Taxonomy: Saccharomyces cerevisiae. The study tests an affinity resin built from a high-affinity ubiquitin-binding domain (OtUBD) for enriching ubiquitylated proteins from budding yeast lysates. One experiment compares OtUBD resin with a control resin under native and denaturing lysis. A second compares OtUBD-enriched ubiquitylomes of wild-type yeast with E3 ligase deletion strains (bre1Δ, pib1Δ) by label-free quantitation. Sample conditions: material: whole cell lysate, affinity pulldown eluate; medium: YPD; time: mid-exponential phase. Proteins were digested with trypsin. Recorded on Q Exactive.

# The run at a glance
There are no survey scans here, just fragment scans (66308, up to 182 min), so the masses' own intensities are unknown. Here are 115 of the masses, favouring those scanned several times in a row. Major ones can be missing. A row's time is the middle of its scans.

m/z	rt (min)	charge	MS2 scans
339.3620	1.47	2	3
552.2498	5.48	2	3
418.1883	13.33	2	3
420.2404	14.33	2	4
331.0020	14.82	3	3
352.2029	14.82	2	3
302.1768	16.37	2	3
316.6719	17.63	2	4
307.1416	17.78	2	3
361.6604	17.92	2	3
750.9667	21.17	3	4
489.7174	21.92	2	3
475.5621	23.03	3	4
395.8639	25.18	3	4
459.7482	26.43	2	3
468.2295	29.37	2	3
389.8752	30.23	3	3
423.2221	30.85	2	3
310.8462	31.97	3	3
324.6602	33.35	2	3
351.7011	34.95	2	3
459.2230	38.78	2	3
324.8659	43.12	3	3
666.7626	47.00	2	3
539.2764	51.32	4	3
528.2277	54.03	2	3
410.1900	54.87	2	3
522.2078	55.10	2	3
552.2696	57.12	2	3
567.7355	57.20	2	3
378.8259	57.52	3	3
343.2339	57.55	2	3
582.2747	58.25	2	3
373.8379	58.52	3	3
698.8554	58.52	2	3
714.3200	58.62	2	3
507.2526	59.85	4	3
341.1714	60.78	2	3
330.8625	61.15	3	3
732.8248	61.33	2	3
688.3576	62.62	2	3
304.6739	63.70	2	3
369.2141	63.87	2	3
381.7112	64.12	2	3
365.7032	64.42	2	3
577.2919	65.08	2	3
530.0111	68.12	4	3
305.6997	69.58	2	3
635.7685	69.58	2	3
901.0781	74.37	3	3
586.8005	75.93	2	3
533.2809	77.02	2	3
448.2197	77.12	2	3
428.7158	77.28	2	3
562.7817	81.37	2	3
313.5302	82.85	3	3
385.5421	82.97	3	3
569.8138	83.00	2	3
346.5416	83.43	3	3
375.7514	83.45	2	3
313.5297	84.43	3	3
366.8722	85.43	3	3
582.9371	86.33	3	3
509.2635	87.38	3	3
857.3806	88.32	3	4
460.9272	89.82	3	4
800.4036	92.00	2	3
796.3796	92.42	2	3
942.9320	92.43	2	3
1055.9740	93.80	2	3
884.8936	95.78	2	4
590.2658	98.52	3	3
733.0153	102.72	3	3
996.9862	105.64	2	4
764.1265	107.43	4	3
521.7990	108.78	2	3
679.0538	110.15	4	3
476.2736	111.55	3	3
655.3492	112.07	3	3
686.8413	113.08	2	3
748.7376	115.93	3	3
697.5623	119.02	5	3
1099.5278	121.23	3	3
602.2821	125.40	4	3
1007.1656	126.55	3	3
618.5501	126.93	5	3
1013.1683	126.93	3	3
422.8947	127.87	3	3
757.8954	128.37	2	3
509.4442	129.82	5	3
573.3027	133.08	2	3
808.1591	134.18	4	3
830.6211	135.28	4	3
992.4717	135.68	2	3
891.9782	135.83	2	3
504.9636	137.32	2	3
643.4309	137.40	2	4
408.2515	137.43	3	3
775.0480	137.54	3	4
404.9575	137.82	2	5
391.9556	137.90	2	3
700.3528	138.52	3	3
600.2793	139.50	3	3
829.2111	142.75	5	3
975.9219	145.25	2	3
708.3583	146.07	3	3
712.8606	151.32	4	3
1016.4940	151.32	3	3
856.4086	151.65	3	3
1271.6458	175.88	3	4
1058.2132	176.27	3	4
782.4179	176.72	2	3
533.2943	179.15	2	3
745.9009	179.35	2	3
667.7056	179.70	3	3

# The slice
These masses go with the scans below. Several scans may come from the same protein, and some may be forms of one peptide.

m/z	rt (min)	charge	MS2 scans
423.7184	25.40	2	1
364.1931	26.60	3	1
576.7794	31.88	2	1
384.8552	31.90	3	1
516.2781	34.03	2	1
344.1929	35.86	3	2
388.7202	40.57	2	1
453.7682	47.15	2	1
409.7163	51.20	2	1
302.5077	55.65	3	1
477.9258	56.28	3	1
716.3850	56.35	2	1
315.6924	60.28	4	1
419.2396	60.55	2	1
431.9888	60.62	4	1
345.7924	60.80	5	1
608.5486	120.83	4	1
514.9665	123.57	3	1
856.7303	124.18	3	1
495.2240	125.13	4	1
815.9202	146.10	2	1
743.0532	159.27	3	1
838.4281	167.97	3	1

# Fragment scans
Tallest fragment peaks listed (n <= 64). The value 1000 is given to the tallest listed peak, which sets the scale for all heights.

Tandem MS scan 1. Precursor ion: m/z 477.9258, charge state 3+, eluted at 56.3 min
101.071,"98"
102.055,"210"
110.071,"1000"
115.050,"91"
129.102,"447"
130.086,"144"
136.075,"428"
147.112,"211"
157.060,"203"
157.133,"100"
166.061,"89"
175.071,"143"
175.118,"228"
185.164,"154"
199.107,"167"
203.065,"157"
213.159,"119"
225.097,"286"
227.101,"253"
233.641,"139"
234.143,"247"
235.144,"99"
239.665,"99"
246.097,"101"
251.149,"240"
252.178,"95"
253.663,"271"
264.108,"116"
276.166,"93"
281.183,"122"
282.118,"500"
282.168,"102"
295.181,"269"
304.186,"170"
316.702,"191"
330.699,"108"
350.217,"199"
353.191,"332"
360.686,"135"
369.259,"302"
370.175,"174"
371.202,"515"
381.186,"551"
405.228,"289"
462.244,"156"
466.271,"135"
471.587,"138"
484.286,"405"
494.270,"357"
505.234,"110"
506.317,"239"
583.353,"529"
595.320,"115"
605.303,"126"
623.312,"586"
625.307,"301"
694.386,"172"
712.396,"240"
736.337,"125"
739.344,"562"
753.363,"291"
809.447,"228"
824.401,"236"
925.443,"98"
Annotated peaks:
147.112,y1 +K
234.143,y2 +S
371.202,y3 +H
484.286,y4 +I
583.353,y5 +V
712.396,y6 +E
809.447,y7 +P
405.228,y7²⁺
282.118,b3 +GSH
381.186,b4 +V
494.270,b5 +L
623.312,b6 +E
360.686,b7²⁺ +P
129.102,y1-H2O
130.086,y1-NH3
353.191,y3-H2O
466.271,y4-H2O
233.641,y4-H2O²⁺
694.386,y6-H2O
264.108,b3-H2O
605.303,b6-H2O
595.320,a6
185.164,VL-CO internal
199.107,EP-CO internal
213.159,VL internal
225.097,SH internal
227.101,EP internal
251.149,IH internal
350.217,HVL internal
102.055,E immonium
110.071,H immonium
Putative IDs:
1. GSHVLEPEVIHSK | 99%
Source protein: Sphingoid long chain base kinase 4 (LCB4, Q12246)

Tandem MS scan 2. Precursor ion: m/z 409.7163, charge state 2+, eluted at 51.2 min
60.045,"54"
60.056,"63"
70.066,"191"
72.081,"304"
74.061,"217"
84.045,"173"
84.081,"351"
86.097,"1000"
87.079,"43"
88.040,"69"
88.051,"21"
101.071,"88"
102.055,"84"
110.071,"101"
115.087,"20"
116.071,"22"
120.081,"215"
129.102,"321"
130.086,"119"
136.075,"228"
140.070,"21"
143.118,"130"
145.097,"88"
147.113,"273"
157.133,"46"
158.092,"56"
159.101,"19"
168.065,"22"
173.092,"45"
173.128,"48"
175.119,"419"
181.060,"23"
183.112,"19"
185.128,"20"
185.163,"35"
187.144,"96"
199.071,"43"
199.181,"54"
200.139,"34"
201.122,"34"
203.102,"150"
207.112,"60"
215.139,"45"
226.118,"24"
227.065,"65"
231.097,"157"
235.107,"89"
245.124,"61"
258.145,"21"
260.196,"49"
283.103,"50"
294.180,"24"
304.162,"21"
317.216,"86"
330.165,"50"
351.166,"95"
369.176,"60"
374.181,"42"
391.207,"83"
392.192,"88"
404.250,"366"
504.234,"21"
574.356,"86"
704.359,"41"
Annotated peaks:
147.113,y1 +K
260.196,y2 +L
317.216,y3 +G
404.250,y4 +S
574.356,y6 +GI
129.102,y1-H2O
130.086,y1-NH3
227.065,b2-H2O
102.055,a1
258.145,GIS internal
60.045,S immonium
84.045,E-H2O immonium
84.081,K-NH3 immonium
86.097,L/I immonium
88.040,D immonium
Putative IDs:
1. EDGISGLK | 99%
Source protein: Zinc finger protein GIS2 (GIS2, P53849)

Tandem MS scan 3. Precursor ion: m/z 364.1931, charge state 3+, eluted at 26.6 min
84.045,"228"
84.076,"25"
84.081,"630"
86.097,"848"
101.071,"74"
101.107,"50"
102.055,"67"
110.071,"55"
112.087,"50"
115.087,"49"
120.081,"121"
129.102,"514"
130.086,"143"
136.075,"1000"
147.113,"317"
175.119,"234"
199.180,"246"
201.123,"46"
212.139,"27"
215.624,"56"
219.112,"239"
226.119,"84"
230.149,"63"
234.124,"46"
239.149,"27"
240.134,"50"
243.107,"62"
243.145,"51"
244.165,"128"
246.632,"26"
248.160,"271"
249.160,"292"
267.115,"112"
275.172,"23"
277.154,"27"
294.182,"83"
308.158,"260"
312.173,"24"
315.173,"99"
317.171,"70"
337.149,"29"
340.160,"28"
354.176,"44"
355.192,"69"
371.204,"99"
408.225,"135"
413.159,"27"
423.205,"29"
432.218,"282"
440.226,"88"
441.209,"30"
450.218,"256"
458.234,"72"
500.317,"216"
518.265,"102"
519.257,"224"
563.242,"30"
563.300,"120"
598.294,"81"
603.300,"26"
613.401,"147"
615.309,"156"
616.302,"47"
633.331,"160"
Annotated peaks:
147.113,y1 +K
294.182,y2 +F
408.225,y3 +N
633.331,y5 +PQ
317.171,y5²⁺
243.145,b2 +KN
371.204,b3 +Q
458.234,b4 +S
129.102,y1-H2O
130.086,y1-NH3
277.154,y2-NH3
519.257,y4-NH3
616.302,y5-NH3
226.119,b2-NH3
354.176,b3-NH3
440.226,b4-H2O
441.209,b4-NH3
101.107,a1
84.045,Q-NH3 immonium
84.081,K-NH3 immonium
101.071,Q immonium
120.081,F immonium
Putative IDs:
1. KNQSPQNFK | 99%
Source protein: Protein LSM12 (LSM12, P38828)

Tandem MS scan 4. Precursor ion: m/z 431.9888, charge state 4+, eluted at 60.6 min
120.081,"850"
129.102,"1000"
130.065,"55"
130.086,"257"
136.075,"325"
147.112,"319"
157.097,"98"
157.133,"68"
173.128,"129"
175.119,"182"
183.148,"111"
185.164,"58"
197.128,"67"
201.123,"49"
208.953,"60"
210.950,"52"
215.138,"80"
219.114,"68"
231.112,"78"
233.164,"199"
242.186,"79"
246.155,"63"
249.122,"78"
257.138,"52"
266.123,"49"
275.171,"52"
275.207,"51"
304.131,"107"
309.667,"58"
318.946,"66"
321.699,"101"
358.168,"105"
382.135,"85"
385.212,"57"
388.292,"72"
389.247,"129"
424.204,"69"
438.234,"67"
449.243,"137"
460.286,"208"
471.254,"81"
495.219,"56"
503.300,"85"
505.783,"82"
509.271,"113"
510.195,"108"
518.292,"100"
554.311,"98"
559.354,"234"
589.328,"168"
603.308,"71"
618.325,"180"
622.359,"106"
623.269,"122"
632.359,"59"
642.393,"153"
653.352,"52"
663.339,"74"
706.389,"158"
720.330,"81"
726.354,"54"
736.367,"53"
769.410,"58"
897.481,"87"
Annotated peaks:
147.112,y1 +K
275.207,y2 +K
388.292,y3 +I
632.359,y5 +ED
769.410,y6 +H
385.212,y6²⁺
897.481,y8 +GA
449.243,y8²⁺
505.783,y9²⁺ +L
554.311,y10²⁺ +P
389.247,b3 +FLK
503.300,b4 +N
618.325,b5 +D
309.667,b5²⁺
129.102,y1-H2O
130.086,y1-NH3
603.308,b11-NH3²⁺
233.164,a2
266.123,GAH internal
382.135,HED internal
471.254,LKND internal
495.219,HEDI internal
120.081,F immonium
Putative IDs:
1. FLKNDPLGAHEDIKK | 99%
Source protein: Mitochondrial import receptor subunit TOM70 (TOM70, P07213)
Probable second peptide in the scan: EILAYGAK [z=2] - y3 275.171, y4 438.234, y5 509.271, y6 622.359

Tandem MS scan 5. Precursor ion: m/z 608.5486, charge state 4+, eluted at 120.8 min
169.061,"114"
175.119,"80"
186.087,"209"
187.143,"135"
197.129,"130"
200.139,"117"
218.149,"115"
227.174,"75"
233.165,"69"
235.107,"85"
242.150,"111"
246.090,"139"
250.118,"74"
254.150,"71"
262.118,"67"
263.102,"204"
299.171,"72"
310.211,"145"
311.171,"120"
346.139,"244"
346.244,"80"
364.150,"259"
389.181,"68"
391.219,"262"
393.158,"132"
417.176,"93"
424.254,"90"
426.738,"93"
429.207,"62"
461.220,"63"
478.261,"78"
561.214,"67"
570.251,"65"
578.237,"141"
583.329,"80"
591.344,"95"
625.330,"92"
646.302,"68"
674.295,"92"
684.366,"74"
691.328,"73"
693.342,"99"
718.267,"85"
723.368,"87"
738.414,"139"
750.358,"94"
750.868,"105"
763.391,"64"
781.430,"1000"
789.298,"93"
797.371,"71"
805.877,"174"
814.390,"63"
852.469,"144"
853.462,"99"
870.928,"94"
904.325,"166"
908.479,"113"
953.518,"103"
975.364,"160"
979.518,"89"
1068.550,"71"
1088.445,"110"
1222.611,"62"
Annotated peaks:
218.149,y2 +AK
346.244,y3 +K
723.368,y6 +DFD
908.479,y8 +GK
979.518,y9 +A
1222.611,y11 +DQ
693.342,y12²⁺ +Y
750.358,y13²⁺ +N
814.390,y14²⁺ +Q
870.928,y15²⁺ +L
186.087,b2 +GQ
578.237,b5 +MNF
691.328,b6 +I
200.139,y2-H2O
805.877,y14-NH3²⁺
169.061,b2-NH3
561.214,b5-NH3
674.295,b6-NH3
393.158,MNF internal
Putative IDs:
1. GQMNFILQNYDQAGKDFDKAK | 99%
Source protein: Mitochondrial import receptor subunit TOM70 (TOM70, P07213)

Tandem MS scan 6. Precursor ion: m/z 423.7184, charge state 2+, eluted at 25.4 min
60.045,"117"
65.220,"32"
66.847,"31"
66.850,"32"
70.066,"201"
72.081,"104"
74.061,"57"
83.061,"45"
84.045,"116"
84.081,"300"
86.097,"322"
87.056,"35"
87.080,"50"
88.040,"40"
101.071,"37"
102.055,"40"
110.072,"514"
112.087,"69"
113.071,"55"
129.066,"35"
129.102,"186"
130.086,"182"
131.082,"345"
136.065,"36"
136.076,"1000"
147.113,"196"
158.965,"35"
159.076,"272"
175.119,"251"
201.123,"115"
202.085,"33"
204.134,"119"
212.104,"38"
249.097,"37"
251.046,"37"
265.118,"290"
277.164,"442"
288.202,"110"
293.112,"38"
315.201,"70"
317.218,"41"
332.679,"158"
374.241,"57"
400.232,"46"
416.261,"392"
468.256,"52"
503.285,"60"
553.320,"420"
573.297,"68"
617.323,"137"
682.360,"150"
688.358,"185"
Annotated peaks:
147.113,y1 +K
204.134,y2 +G
317.218,y3 +L
374.241,y4 +G
503.285,y5 +E
617.323,y6 +N
688.358,y7 +A
159.076,b2 +AS
129.102,y1-H2O
130.086,y1-NH3
212.104,b3-H2O
131.082,a2
60.045,S immonium
84.045,E-H2O immonium
84.081,K-NH3 immonium
86.097,L/I immonium
87.056,N immonium
102.055,E immonium
Putative IDs:
1. ASANEGLGK | 99%
Source protein: Mitochondrial import receptor subunit TOM70 (TOM70, P07213)

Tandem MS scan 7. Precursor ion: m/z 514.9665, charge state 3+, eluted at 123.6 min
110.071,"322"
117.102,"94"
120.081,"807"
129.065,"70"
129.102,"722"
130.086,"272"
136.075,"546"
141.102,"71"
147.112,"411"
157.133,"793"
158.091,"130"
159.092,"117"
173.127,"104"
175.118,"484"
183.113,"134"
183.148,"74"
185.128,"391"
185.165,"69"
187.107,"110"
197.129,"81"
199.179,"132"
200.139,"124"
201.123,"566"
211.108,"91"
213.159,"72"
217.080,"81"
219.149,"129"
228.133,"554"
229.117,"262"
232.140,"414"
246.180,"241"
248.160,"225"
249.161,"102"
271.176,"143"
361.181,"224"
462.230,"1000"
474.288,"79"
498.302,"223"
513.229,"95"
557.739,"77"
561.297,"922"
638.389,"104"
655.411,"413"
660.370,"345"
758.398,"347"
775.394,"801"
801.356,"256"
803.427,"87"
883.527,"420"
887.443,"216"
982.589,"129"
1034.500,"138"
Annotated peaks:
175.118,y1 +R
232.140,y2 +G
361.181,y3 +E
462.230,y4 +T
561.297,y5 +V
660.370,y6 +V
775.394,y7 +D
655.411,b6
883.527,b8 +LD
982.589,b9 +V
158.091,y1-NH3
638.389,b6-NH3
Putative IDs:
1. IKVTNVLDVVTEGR | 98%
Source protein: Protein LSM12 (LSM12, P38828)

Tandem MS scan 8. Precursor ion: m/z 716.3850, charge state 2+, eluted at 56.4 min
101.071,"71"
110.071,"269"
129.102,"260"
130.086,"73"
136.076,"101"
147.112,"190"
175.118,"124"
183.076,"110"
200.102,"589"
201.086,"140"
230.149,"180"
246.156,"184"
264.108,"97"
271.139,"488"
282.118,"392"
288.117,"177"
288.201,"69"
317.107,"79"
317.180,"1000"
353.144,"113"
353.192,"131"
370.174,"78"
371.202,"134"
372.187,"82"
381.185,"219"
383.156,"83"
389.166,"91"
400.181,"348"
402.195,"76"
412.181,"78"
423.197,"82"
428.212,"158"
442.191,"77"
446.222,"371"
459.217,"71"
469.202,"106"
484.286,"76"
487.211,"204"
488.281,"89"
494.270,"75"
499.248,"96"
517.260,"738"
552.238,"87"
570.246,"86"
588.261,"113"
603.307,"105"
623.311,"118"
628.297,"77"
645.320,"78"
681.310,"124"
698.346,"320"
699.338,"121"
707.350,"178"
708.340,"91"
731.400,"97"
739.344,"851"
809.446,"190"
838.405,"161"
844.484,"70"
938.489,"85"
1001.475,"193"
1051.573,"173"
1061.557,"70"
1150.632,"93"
Same neutral mass as scan 1, at another charge and at about the same time. The peaks in common include scan 1's b3, b4, b5, b6, y1, y3, y4 and y7.
Annotated peaks:
147.112,y1 +K
371.202,y3 +HS
484.286,y4 +I
809.446,y7 +PEV
938.489,y8 +E
1051.573,y9 +L
1150.632,y10 +V
282.118,b3 +GSH
381.185,b4 +V
494.270,b5 +L
623.311,b6 +E
1061.557,b10
129.102,y1-H2O
130.086,y1-NH3
353.192,y3-H2O
264.108,b3-H2O
110.071,H immonium
Putative IDs:
1. GSHVLEPEVIHSK | 99%
Source protein: Sphingoid long chain base kinase 4 (LCB4, Q12246)

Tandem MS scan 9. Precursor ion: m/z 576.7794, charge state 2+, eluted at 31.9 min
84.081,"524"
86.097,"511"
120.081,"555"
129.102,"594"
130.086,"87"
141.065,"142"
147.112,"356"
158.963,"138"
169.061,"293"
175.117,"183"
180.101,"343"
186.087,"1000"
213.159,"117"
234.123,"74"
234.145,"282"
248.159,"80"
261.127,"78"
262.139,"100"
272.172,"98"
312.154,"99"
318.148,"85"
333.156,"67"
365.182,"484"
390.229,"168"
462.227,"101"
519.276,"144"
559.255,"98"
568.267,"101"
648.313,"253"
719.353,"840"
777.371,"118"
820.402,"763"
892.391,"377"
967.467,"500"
Annotated peaks:
147.112,y1 +K
262.139,y2 +D
390.229,y3 +K
519.276,y4 +E
648.313,y5 +E
719.353,y6 +A
820.402,y7 +T
967.467,y8 +F
186.087,b2 +AN
333.156,b3 +F
129.102,y1-H2O
130.086,y1-NH3
169.061,b2-NH3
568.267,precursor-NH3²⁺
84.081,K-NH3 immonium
120.081,F immonium
Putative IDs:
1. ANFTAEEKDK | 99%
Source protein: Mitochondrial import receptor subunit TOM70 (TOM70, P07213)

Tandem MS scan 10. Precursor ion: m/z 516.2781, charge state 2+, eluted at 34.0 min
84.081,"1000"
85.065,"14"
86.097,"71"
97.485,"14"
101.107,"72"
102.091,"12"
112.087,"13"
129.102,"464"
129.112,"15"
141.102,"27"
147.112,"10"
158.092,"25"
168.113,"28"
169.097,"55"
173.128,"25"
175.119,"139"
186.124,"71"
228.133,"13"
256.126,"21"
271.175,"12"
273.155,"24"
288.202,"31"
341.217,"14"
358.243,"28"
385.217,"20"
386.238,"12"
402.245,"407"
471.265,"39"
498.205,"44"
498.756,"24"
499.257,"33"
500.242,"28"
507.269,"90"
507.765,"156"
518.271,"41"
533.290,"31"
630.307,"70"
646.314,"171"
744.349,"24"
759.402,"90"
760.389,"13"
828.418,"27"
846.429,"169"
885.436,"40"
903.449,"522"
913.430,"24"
Annotated peaks:
175.119,y1 +R
288.202,y2 +I
402.245,y3 +N
646.314,y5 +EN(+0.98)
759.402,y6 +L
846.429,y7 +S
903.449,y8 +G
186.124,b2 +KG
273.155,b3 +S
386.238,b4 +L
630.307,b6 +EN(+0.98)
744.349,b7 +N
158.092,y1-NH3
271.175,y2-NH3
385.217,y3-NH3
499.257,y4-H2O
500.242,y4-NH3
828.418,y7-H2O
885.436,y8-H2O
168.113,b2-H2O
169.097,b2-NH3
256.126,b3-NH3
101.107,a1
358.243,a4
507.269,precursor-H2O²⁺
507.765,precursor-NH3²⁺
228.133,NI internal
84.081,K-NH3 immonium
86.097,L/I immonium
112.087,R-NH3 immonium
129.112,R immonium
Putative IDs:
1. KGSLEN(+0.98)NIR | 99%
Source protein: Large ribosomal subunit protein uL16 (RPL10, P41805)

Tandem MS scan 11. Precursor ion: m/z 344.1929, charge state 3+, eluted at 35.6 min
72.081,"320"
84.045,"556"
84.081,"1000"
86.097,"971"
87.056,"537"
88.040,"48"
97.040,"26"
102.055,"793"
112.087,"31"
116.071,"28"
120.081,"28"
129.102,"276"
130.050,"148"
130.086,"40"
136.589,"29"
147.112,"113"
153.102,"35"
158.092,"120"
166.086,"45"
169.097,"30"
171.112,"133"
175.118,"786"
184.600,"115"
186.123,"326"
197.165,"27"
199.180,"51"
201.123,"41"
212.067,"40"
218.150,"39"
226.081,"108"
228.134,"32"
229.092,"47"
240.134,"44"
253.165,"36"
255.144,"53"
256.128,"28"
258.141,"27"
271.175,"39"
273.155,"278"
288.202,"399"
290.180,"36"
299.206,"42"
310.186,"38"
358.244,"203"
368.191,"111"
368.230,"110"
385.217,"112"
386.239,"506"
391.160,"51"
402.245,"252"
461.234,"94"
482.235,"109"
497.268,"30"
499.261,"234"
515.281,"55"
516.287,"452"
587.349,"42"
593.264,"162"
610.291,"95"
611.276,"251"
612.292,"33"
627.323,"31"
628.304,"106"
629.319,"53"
Compared with scan 10, the neutral mass is about 0.98 Da lighter. Shared peaks include that scan's b2, b3, b4, y1, y2 and y3. Shifted by that mass: scan 10's b6 to 629.319.
Annotated peaks:
175.118,y1 +R
288.202,y2 +I
402.245,y3 +N
516.287,y4 +N
186.123,b2 +KG
273.155,b3 +S
386.239,b4 +L
515.281,b5 +E
258.141,b5²⁺
629.319,b6 +N
158.092,y1-NH3
271.175,y2-NH3
385.217,y3-NH3
499.261,y4-NH3
627.323,y5-H2O
628.304,y5-NH3
169.097,b2-NH3
255.144,b3-H2O
256.128,b3-NH3
368.230,b4-H2O
497.268,b5-H2O
612.292,b6-NH3
358.244,a4
201.123,SL internal
228.134,NI internal
229.092,NN internal
84.045,E-H2O immonium
84.081,K-NH3 immonium
86.097,L/I immonium
87.056,N immonium
102.055,E immonium
112.087,R-NH3 immonium
Putative IDs:
1. KGSLENNIR | 99%
Source protein: Large ribosomal subunit protein uL16 (RPL10, P41805)

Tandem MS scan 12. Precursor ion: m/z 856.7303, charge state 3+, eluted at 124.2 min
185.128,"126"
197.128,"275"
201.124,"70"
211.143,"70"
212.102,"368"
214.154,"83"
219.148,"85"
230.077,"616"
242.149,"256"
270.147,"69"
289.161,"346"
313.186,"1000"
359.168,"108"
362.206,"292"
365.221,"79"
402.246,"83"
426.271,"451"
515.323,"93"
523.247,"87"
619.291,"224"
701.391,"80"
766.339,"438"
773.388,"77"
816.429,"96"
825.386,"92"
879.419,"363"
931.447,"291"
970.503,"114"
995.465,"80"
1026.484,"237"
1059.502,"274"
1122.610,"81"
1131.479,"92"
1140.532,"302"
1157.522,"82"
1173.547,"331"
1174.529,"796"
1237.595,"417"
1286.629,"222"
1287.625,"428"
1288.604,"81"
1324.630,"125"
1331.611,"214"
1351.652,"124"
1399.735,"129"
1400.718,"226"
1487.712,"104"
Annotated peaks:
523.247,y4
766.339,y6 +NE
879.419,y7 +L
1026.484,y8 +F
1140.532,y9 +N
1237.595,y10 +P
619.291,y10²⁺
1324.630,y11 +S
230.077,b2 +NN(+0.98)
1131.479,b10
1331.611,b12 +LS
359.168,PNF internal
Putative IDs:
1. NN(+0.98)INNSTKDELSPNFLNEDNFK | 55%
2. N(+0.98)NINNSTKDELSPNFLNEDNFK | 35%
Source protein: Sphingoid long chain base kinase 4 (LCB4, Q12246)

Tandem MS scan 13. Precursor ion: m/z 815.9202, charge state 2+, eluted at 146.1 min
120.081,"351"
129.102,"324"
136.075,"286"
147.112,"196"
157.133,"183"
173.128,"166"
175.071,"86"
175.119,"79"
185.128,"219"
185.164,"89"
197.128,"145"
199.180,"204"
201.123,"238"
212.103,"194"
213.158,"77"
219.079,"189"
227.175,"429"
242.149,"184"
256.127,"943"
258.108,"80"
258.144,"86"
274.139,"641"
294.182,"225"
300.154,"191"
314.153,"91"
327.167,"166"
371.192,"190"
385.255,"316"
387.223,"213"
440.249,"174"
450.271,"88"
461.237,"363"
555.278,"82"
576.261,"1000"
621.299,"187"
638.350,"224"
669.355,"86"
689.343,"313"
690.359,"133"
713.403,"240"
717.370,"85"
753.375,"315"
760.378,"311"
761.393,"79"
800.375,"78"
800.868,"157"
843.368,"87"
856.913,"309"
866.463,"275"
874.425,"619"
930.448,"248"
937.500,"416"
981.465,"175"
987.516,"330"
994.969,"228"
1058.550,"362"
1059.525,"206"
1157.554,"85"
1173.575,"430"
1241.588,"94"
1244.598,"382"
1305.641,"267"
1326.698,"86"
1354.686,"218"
Annotated peaks: none made
Putative IDs: no reliable match

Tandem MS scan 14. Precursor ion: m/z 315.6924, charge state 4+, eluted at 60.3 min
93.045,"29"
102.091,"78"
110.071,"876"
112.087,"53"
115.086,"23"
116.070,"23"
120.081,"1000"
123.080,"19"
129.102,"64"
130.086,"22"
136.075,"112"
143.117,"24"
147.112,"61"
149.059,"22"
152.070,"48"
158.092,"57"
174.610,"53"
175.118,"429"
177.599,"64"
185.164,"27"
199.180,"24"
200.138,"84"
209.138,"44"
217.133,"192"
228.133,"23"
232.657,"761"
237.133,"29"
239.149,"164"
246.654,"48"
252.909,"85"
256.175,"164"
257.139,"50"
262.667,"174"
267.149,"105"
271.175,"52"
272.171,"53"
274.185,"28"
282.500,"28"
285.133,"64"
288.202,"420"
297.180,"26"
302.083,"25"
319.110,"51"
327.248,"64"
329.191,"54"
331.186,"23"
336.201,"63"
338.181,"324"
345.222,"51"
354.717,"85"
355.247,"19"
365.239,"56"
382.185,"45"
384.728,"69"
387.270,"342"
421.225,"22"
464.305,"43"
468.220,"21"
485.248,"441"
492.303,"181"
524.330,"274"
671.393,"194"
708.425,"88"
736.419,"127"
Annotated peaks:
175.118,y1 +R
288.202,y2 +L
387.270,y3 +V
524.330,y4 +H
262.667,y4²⁺
671.393,y5 +F
336.201,y5²⁺
384.728,y6²⁺ +P
256.175,b2 +VR
355.247,b3 +V
492.303,b4 +H
246.654,b4²⁺
736.419,b6 +PF
158.092,y1-NH3
271.175,y2-NH3
239.149,b2-NH3
120.081,b2-NH3²⁺
327.248,a3
464.305,a4
708.425,a6
209.138,VH-CO internal
237.133,VH internal
257.139,FH-CO internal
285.133,FH internal
382.185,HPF internal
110.071,H immonium
112.087,R-NH3 immonium
Putative IDs:
1. VRVHPFHVLR | 99%
Source protein: Large ribosomal subunit protein uL16 (RPL10, P41805)

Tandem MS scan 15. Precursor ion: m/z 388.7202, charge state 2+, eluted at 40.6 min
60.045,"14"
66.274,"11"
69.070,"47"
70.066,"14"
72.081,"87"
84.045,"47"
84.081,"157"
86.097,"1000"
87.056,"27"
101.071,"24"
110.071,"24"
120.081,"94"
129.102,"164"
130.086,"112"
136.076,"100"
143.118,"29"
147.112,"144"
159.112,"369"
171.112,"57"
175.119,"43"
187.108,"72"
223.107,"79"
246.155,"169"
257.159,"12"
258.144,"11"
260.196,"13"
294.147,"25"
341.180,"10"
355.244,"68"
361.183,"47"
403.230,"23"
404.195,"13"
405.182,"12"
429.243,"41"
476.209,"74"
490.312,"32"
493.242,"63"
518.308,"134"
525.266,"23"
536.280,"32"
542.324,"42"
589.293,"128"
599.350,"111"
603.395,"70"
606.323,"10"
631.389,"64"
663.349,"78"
Annotated peaks:
147.112,y1 +K
294.147,y2 +M(+15.99)
493.242,y4 +AQ
606.323,y5 +L
663.349,y6 +G
171.112,b2 +IG
129.102,y1-H2O
130.086,y1-NH3
404.195,y3-H2O
405.182,y3-NH3
429.243,y4-CH4SO
542.324,y5-CH4SO
589.293,y5-NH3
599.350,y6-CH4SO
143.118,a2
84.045,Q-NH3 immonium
84.081,K-NH3 immonium
86.097,L/I immonium
101.071,Q immonium
Putative IDs:
1. IGLAQM(+15.99)K | 99%
Source protein: Mitochondrial import receptor subunit TOM70 (TOM70, P07213)

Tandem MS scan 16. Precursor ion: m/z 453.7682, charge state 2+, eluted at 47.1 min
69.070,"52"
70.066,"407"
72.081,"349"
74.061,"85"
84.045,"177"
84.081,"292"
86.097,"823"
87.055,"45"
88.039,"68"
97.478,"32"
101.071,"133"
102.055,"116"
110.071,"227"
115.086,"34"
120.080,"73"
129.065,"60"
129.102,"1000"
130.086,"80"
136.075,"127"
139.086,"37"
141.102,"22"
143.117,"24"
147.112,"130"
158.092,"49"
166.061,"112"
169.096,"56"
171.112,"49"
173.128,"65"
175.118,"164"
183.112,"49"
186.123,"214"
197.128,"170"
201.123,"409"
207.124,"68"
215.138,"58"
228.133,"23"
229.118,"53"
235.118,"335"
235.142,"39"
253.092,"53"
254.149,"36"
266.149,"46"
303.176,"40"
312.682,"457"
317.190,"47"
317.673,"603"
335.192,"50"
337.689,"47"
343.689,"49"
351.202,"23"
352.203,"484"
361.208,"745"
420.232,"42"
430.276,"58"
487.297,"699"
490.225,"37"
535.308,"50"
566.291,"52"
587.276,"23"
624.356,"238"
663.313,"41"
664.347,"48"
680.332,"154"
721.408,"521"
Annotated peaks:
175.118,y1 +R
317.190,y3 +AA
430.276,y4 +L
487.297,y5 +G
624.356,y6 +H
312.682,y6²⁺
721.408,y7 +P
361.208,y7²⁺
186.123,b2 +GK
420.232,b4 +PH
158.092,y1-NH3
169.096,b2-NH3
266.149,b3-NH3
143.117,GL-CO internal
171.112,GL internal
207.124,PH-CO internal
235.118,PH internal
70.066,P immonium
84.081,K-NH3 immonium
86.097,L/I immonium
110.071,H immonium
Putative IDs:
1. GKPHGLAAR | 99%
Source protein: Large ribosomal subunit protein uL16 (RPL10, P41805)

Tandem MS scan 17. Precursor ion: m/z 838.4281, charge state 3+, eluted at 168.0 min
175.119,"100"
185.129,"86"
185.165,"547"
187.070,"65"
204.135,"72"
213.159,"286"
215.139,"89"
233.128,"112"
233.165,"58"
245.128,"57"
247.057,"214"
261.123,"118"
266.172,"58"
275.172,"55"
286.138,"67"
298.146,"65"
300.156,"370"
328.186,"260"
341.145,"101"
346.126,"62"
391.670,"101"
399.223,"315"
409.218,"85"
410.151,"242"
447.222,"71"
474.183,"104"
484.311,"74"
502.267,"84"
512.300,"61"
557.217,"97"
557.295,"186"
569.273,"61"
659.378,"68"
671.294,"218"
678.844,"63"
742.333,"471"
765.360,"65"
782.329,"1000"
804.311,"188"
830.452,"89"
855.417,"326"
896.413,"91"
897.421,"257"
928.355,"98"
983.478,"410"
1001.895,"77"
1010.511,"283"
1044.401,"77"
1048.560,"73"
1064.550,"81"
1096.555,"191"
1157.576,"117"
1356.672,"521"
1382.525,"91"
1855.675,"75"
Annotated peaks:
175.119,y1 +R
409.218,y3 +AY
671.294,y5 +C(+45.99)L
742.333,y6 +A
855.417,y7 +L
983.478,y8 +Q
1096.555,y9 +I
1356.672,y11 +PY
678.844,y11²⁺
557.295,b5
897.421,b8 +PEN
1010.511,b9 +I
1157.576,b10 +F
765.360,b7-H2O
341.145,PEN internal
502.267,PYIQ internal
Putative IDs:
1. AKELDPENIFPYIQLAC(+45.99)LAYR | 90%
Source protein: Mitochondrial import receptor subunit TOM70 (TOM70, P07213)

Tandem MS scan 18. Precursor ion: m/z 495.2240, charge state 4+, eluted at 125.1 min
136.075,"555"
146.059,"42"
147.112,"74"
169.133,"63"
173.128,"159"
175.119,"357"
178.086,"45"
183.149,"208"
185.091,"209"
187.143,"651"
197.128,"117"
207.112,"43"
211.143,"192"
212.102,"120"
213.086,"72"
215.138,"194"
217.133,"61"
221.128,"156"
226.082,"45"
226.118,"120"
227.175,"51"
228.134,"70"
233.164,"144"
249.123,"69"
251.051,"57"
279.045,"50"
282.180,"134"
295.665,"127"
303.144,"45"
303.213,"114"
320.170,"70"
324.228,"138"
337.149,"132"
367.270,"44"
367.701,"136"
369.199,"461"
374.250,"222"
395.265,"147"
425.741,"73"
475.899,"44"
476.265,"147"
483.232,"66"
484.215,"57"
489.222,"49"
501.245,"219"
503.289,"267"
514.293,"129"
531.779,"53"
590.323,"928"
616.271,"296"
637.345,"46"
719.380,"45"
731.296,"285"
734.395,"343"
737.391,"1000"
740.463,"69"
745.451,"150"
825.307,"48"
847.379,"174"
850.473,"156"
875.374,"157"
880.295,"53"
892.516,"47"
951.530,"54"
Annotated peaks:
175.119,y1 +R
303.213,y2 +K
374.250,y3 +A
503.289,y4 +E
590.323,y5 +S
295.665,y5²⁺
737.391,y6 +F
369.199,y6²⁺
850.473,y7 +L
425.741,y7²⁺
951.530,y8 +T
476.265,y8²⁺
719.380,y6-H2O
531.779,y9-H2O²⁺
226.082,b2-H2O
178.086,b3-NH3²⁺
501.245,b4-H2O
616.271,b5-H2O
731.296,b6-H2O
880.295,b7-H2O
187.143,TL-CO internal
197.128,TL-H2O internal
215.138,TL internal
251.051,C(+45.99)E-CO internal
279.045,C(+45.99)E internal
Putative IDs:
1. ENKFDDC(+45.99)ETLFSEAKR | 99%
Source protein: Mitochondrial import receptor subunit TOM70 (TOM70, P07213)

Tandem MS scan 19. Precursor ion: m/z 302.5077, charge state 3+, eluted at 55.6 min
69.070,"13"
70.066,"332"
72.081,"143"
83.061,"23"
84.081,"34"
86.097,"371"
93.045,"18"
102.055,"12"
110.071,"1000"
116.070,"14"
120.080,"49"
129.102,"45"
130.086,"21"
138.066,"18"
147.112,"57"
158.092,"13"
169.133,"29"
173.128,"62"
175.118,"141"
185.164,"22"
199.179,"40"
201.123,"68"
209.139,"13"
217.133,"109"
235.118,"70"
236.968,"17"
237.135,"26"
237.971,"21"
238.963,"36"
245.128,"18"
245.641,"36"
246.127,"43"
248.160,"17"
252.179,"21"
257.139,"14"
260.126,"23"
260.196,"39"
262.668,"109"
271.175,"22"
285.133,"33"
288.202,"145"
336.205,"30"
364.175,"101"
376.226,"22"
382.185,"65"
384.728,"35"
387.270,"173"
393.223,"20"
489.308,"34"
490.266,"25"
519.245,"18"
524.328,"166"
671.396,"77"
Against scan 14, this peptide measures about 354.24 Da lighter. Shared peaks include scan 14's y1, y2, y3, y4, y4²⁺, y5, y5²⁺ and y6²⁺. Moved by the same mass: scan 14's b6 to 382.185 (b3 here).
Annotated peaks:
175.118,y1 +R
288.202,y2 +L
387.270,y3 +V
524.328,y4 +H
262.668,y4²⁺
671.396,y5 +F
336.205,y5²⁺
384.728,y6²⁺ +P
235.118,b2 +HP
382.185,b3 +F
519.245,b4 +H
260.126,b4²⁺
158.092,y1-NH3
271.175,y2-NH3
364.175,b3-H2O
209.139,HV-CO internal
217.133,PF-CO internal
237.135,HV internal
245.128,PF internal
257.139,FH-CO internal
285.133,FH internal
70.066,P immonium
72.081,V immonium
86.097,L/I immonium
110.071,H immonium
120.080,F immonium
Putative IDs:
1. HPFHVLR | 99%
Source protein: Large ribosomal subunit protein uL16 (RPL10, P41805)

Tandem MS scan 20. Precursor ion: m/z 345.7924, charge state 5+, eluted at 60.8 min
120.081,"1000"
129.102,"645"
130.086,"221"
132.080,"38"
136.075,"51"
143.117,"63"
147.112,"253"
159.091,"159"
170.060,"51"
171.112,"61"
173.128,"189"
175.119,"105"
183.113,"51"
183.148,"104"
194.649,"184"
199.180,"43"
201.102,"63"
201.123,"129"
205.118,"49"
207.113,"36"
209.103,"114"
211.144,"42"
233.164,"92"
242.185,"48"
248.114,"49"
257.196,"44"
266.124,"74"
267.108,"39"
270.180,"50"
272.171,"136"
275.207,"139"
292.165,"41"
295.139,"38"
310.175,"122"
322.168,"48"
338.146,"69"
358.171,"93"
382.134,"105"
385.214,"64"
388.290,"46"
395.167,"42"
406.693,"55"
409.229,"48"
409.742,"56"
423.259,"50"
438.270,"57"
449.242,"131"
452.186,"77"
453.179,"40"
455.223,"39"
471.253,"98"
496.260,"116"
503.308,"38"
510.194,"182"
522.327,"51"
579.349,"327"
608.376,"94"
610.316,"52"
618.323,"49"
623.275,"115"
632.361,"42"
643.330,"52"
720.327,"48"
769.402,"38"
The same neutral mass as scan 4, in a different charge state and at about the same time. The peaks in common include scan 4's b5, y1, y2, y3, y5, y6²⁺ and y8²⁺.
Annotated peaks:
147.112,y1 +K
275.207,y2 +K
388.290,y3 +I
194.649,y3²⁺
632.361,y5 +ED
385.214,y6²⁺ +H
449.242,y8²⁺ +GA
618.323,b5
129.102,y1-H2O
130.086,y1-NH3
257.196,y2-H2O
233.164,a2
266.124,GAH internal
338.146,AHE internal
358.171,KND internal
382.134,HED internal
395.167,GAHE internal
455.223,KNDP internal
471.253,LKND internal
120.081,F immonium
Putative IDs:
1. FLKNDPLGAHEDIKK | 99%
Source protein: Mitochondrial import receptor subunit TOM70 (TOM70, P07213)

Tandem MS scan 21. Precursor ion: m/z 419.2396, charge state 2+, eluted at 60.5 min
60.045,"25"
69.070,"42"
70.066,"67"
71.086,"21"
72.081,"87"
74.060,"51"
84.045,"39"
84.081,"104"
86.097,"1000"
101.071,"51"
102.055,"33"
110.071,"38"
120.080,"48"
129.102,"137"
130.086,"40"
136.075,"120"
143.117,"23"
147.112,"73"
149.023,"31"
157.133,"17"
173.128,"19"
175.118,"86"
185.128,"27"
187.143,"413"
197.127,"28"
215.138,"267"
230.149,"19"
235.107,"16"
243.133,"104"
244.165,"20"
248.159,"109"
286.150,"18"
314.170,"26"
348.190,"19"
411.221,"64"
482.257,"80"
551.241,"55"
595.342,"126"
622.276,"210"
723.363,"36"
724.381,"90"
Annotated peaks:
147.112,y1 +K
248.159,y2 +T
411.221,y3 +Y
482.257,y4 +A
595.342,y5 +I
724.381,y6 +E
243.133,b2 +IE
129.102,y1-H2O
130.086,y1-NH3
230.149,y2-H2O
215.138,a2
157.133,IA-CO internal
185.128,IA internal
235.107,AY internal
314.170,EIA internal
348.190,IAY internal
74.060,T immonium
84.045,E-H2O immonium
84.081,K-NH3 immonium
86.097,L/I immonium
102.055,E immonium
136.075,Y immonium
Putative IDs:
1. IEIAYTK | 99%
Source protein: Sphingoid long chain base kinase 4 (LCB4, Q12246)

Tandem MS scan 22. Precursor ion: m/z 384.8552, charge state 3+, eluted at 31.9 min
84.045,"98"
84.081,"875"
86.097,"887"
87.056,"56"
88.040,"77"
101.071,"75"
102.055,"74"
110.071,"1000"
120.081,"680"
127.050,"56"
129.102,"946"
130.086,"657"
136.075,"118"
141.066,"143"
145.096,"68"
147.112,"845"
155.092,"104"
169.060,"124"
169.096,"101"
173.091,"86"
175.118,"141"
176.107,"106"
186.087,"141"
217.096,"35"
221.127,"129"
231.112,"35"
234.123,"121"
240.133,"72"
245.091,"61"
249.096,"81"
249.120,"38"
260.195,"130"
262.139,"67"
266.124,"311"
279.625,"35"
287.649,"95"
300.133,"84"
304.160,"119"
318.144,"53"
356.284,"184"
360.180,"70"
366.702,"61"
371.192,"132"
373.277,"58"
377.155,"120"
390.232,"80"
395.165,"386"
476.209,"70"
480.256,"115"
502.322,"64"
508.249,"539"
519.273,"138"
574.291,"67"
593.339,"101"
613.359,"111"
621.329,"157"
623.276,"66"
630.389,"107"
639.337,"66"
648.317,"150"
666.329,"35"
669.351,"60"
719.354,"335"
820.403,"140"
The same neutral mass as scan 9, at another charge and at about the same time. Recurring here: scan 9's b2, y1, y2, y3, y4, y5, y6 and y7.
Annotated peaks:
147.112,y1 +K
262.139,y2 +D
390.232,y3 +K
519.273,y4 +E
648.317,y5 +E
719.354,y6 +A
360.180,y6²⁺
820.403,y7 +T
186.087,b2 +AN
129.102,y1-H2O
130.086,y1-NH3
169.060,b2-NH3
84.045,E-H2O immonium
84.081,K-NH3 immonium
87.056,N immonium
88.040,D immonium
102.055,E immonium
120.081,F immonium
Putative IDs:
1. ANFTAEEKDK | 99%
Source protein: Mitochondrial import receptor subunit TOM70 (TOM70, P07213)

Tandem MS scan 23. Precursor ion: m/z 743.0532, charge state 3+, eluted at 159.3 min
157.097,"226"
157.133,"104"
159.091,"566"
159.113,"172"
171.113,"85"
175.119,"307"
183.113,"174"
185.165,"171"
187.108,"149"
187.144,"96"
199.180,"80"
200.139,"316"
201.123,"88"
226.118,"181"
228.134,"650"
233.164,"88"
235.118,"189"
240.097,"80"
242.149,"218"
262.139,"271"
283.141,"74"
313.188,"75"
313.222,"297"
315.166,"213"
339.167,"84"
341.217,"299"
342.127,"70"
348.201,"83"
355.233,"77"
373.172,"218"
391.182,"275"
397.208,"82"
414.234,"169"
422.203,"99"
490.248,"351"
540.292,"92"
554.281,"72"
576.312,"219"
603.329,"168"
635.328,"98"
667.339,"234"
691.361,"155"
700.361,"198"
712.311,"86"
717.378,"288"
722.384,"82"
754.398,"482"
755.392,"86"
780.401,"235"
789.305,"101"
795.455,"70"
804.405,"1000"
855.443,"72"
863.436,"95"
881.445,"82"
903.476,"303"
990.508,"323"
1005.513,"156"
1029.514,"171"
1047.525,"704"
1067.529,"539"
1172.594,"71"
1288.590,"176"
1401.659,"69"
Annotated peaks:
262.139,y2 +DK
391.182,y3 +E
490.248,y4 +V
603.329,y5 +L
717.378,y6 +N
804.405,y7 +S
903.476,y8 +V
990.508,y9 +S
1047.525,y10 +G
635.328,b5
863.436,b7 +ID
1067.529,b9 +FG
373.172,y3-H2O
1029.514,y10-H2O
159.113,SV-CO internal
171.113,GL internal
187.108,SV internal
200.139,NL-CO internal
228.134,NL internal
235.118,PH internal
315.166,SNL internal
348.201,PHL internal
414.234,VSNL internal
576.312,PHLID internal
159.091,W immonium
Putative IDs:
1. WTPHLIDFGLGSVSNLVEDK | 99%
Source protein: EKC/KEOPS complex subunit BUD32 (BUD32, P53323)

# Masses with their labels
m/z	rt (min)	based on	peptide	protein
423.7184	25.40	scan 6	ASANEGLGK	TOM70
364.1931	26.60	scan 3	KNQSPQNFK	LSM12
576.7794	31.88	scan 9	ANFTAEEKDK	TOM70
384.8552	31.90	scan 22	ANFTAEEKDK	TOM70
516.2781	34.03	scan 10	KGSLEN(+0.98)NIR	RPL10
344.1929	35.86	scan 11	KGSLENNIR	RPL10
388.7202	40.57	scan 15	IGLAQM(+15.99)K	TOM70
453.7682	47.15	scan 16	GKPHGLAAR	RPL10
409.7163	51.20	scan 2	EDGISGLK	GIS2
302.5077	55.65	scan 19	HPFHVLR	RPL10
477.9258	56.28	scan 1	GSHVLEPEVIHSK	LCB4
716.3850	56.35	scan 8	GSHVLEPEVIHSK	LCB4
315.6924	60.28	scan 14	VRVHPFHVLR	RPL10
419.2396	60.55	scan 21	IEIAYTK	LCB4
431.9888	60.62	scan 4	FLKNDPLGAHEDIKK	TOM70
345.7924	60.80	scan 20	FLKNDPLGAHEDIKK	TOM70
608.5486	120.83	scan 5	GQMNFILQNYDQAGKDFDKAK	TOM70
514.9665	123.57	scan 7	IKVTNVLDVVTEGR	LSM12
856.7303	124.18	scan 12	NN(+0.98)INNSTKDELSPNFLNEDNFK (site uncertain)	LCB4
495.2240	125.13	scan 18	ENKFDDC(+45.99)ETLFSEAKR	TOM70
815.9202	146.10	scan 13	unlabelled	-
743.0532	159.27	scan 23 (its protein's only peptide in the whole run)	WTPHLIDFGLGSVSNLVEDK	BUD32 (rests on one peptide)
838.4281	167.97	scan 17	AKELDPENIFPYIQLAC(+45.99)LAYR	TOM70

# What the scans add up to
- Scans 1, 8, 12 and 21: 3 peptides of Sphingoid long chain base kinase 4 (LCB4, Q12246). These scans cover residues 261-267, 462-483 and 559-571 of its 624 residues.
- Scans 3 and 7: 2 peptides of Protein LSM12 (LSM12, P38828). These scans cover residues 13-26 and 44-52 of its 187 residues.
- Scans 4, 5, 6, 9, 15, 17, 18, 20 and 22: 7 peptides of Mitochondrial import receptor subunit TOM70 (TOM70, P07213). These scans cover residues 88-97, 173-181, 341-355, 404-459 and 546-552 of its 617 residues.
- Scans 10, 11, 14, 16 and 19: 4 peptides of Large ribosomal subunit protein uL16 (RPL10, P41805). These scans cover residues 89-98, 120-128 and 203-211 of its 221 residues.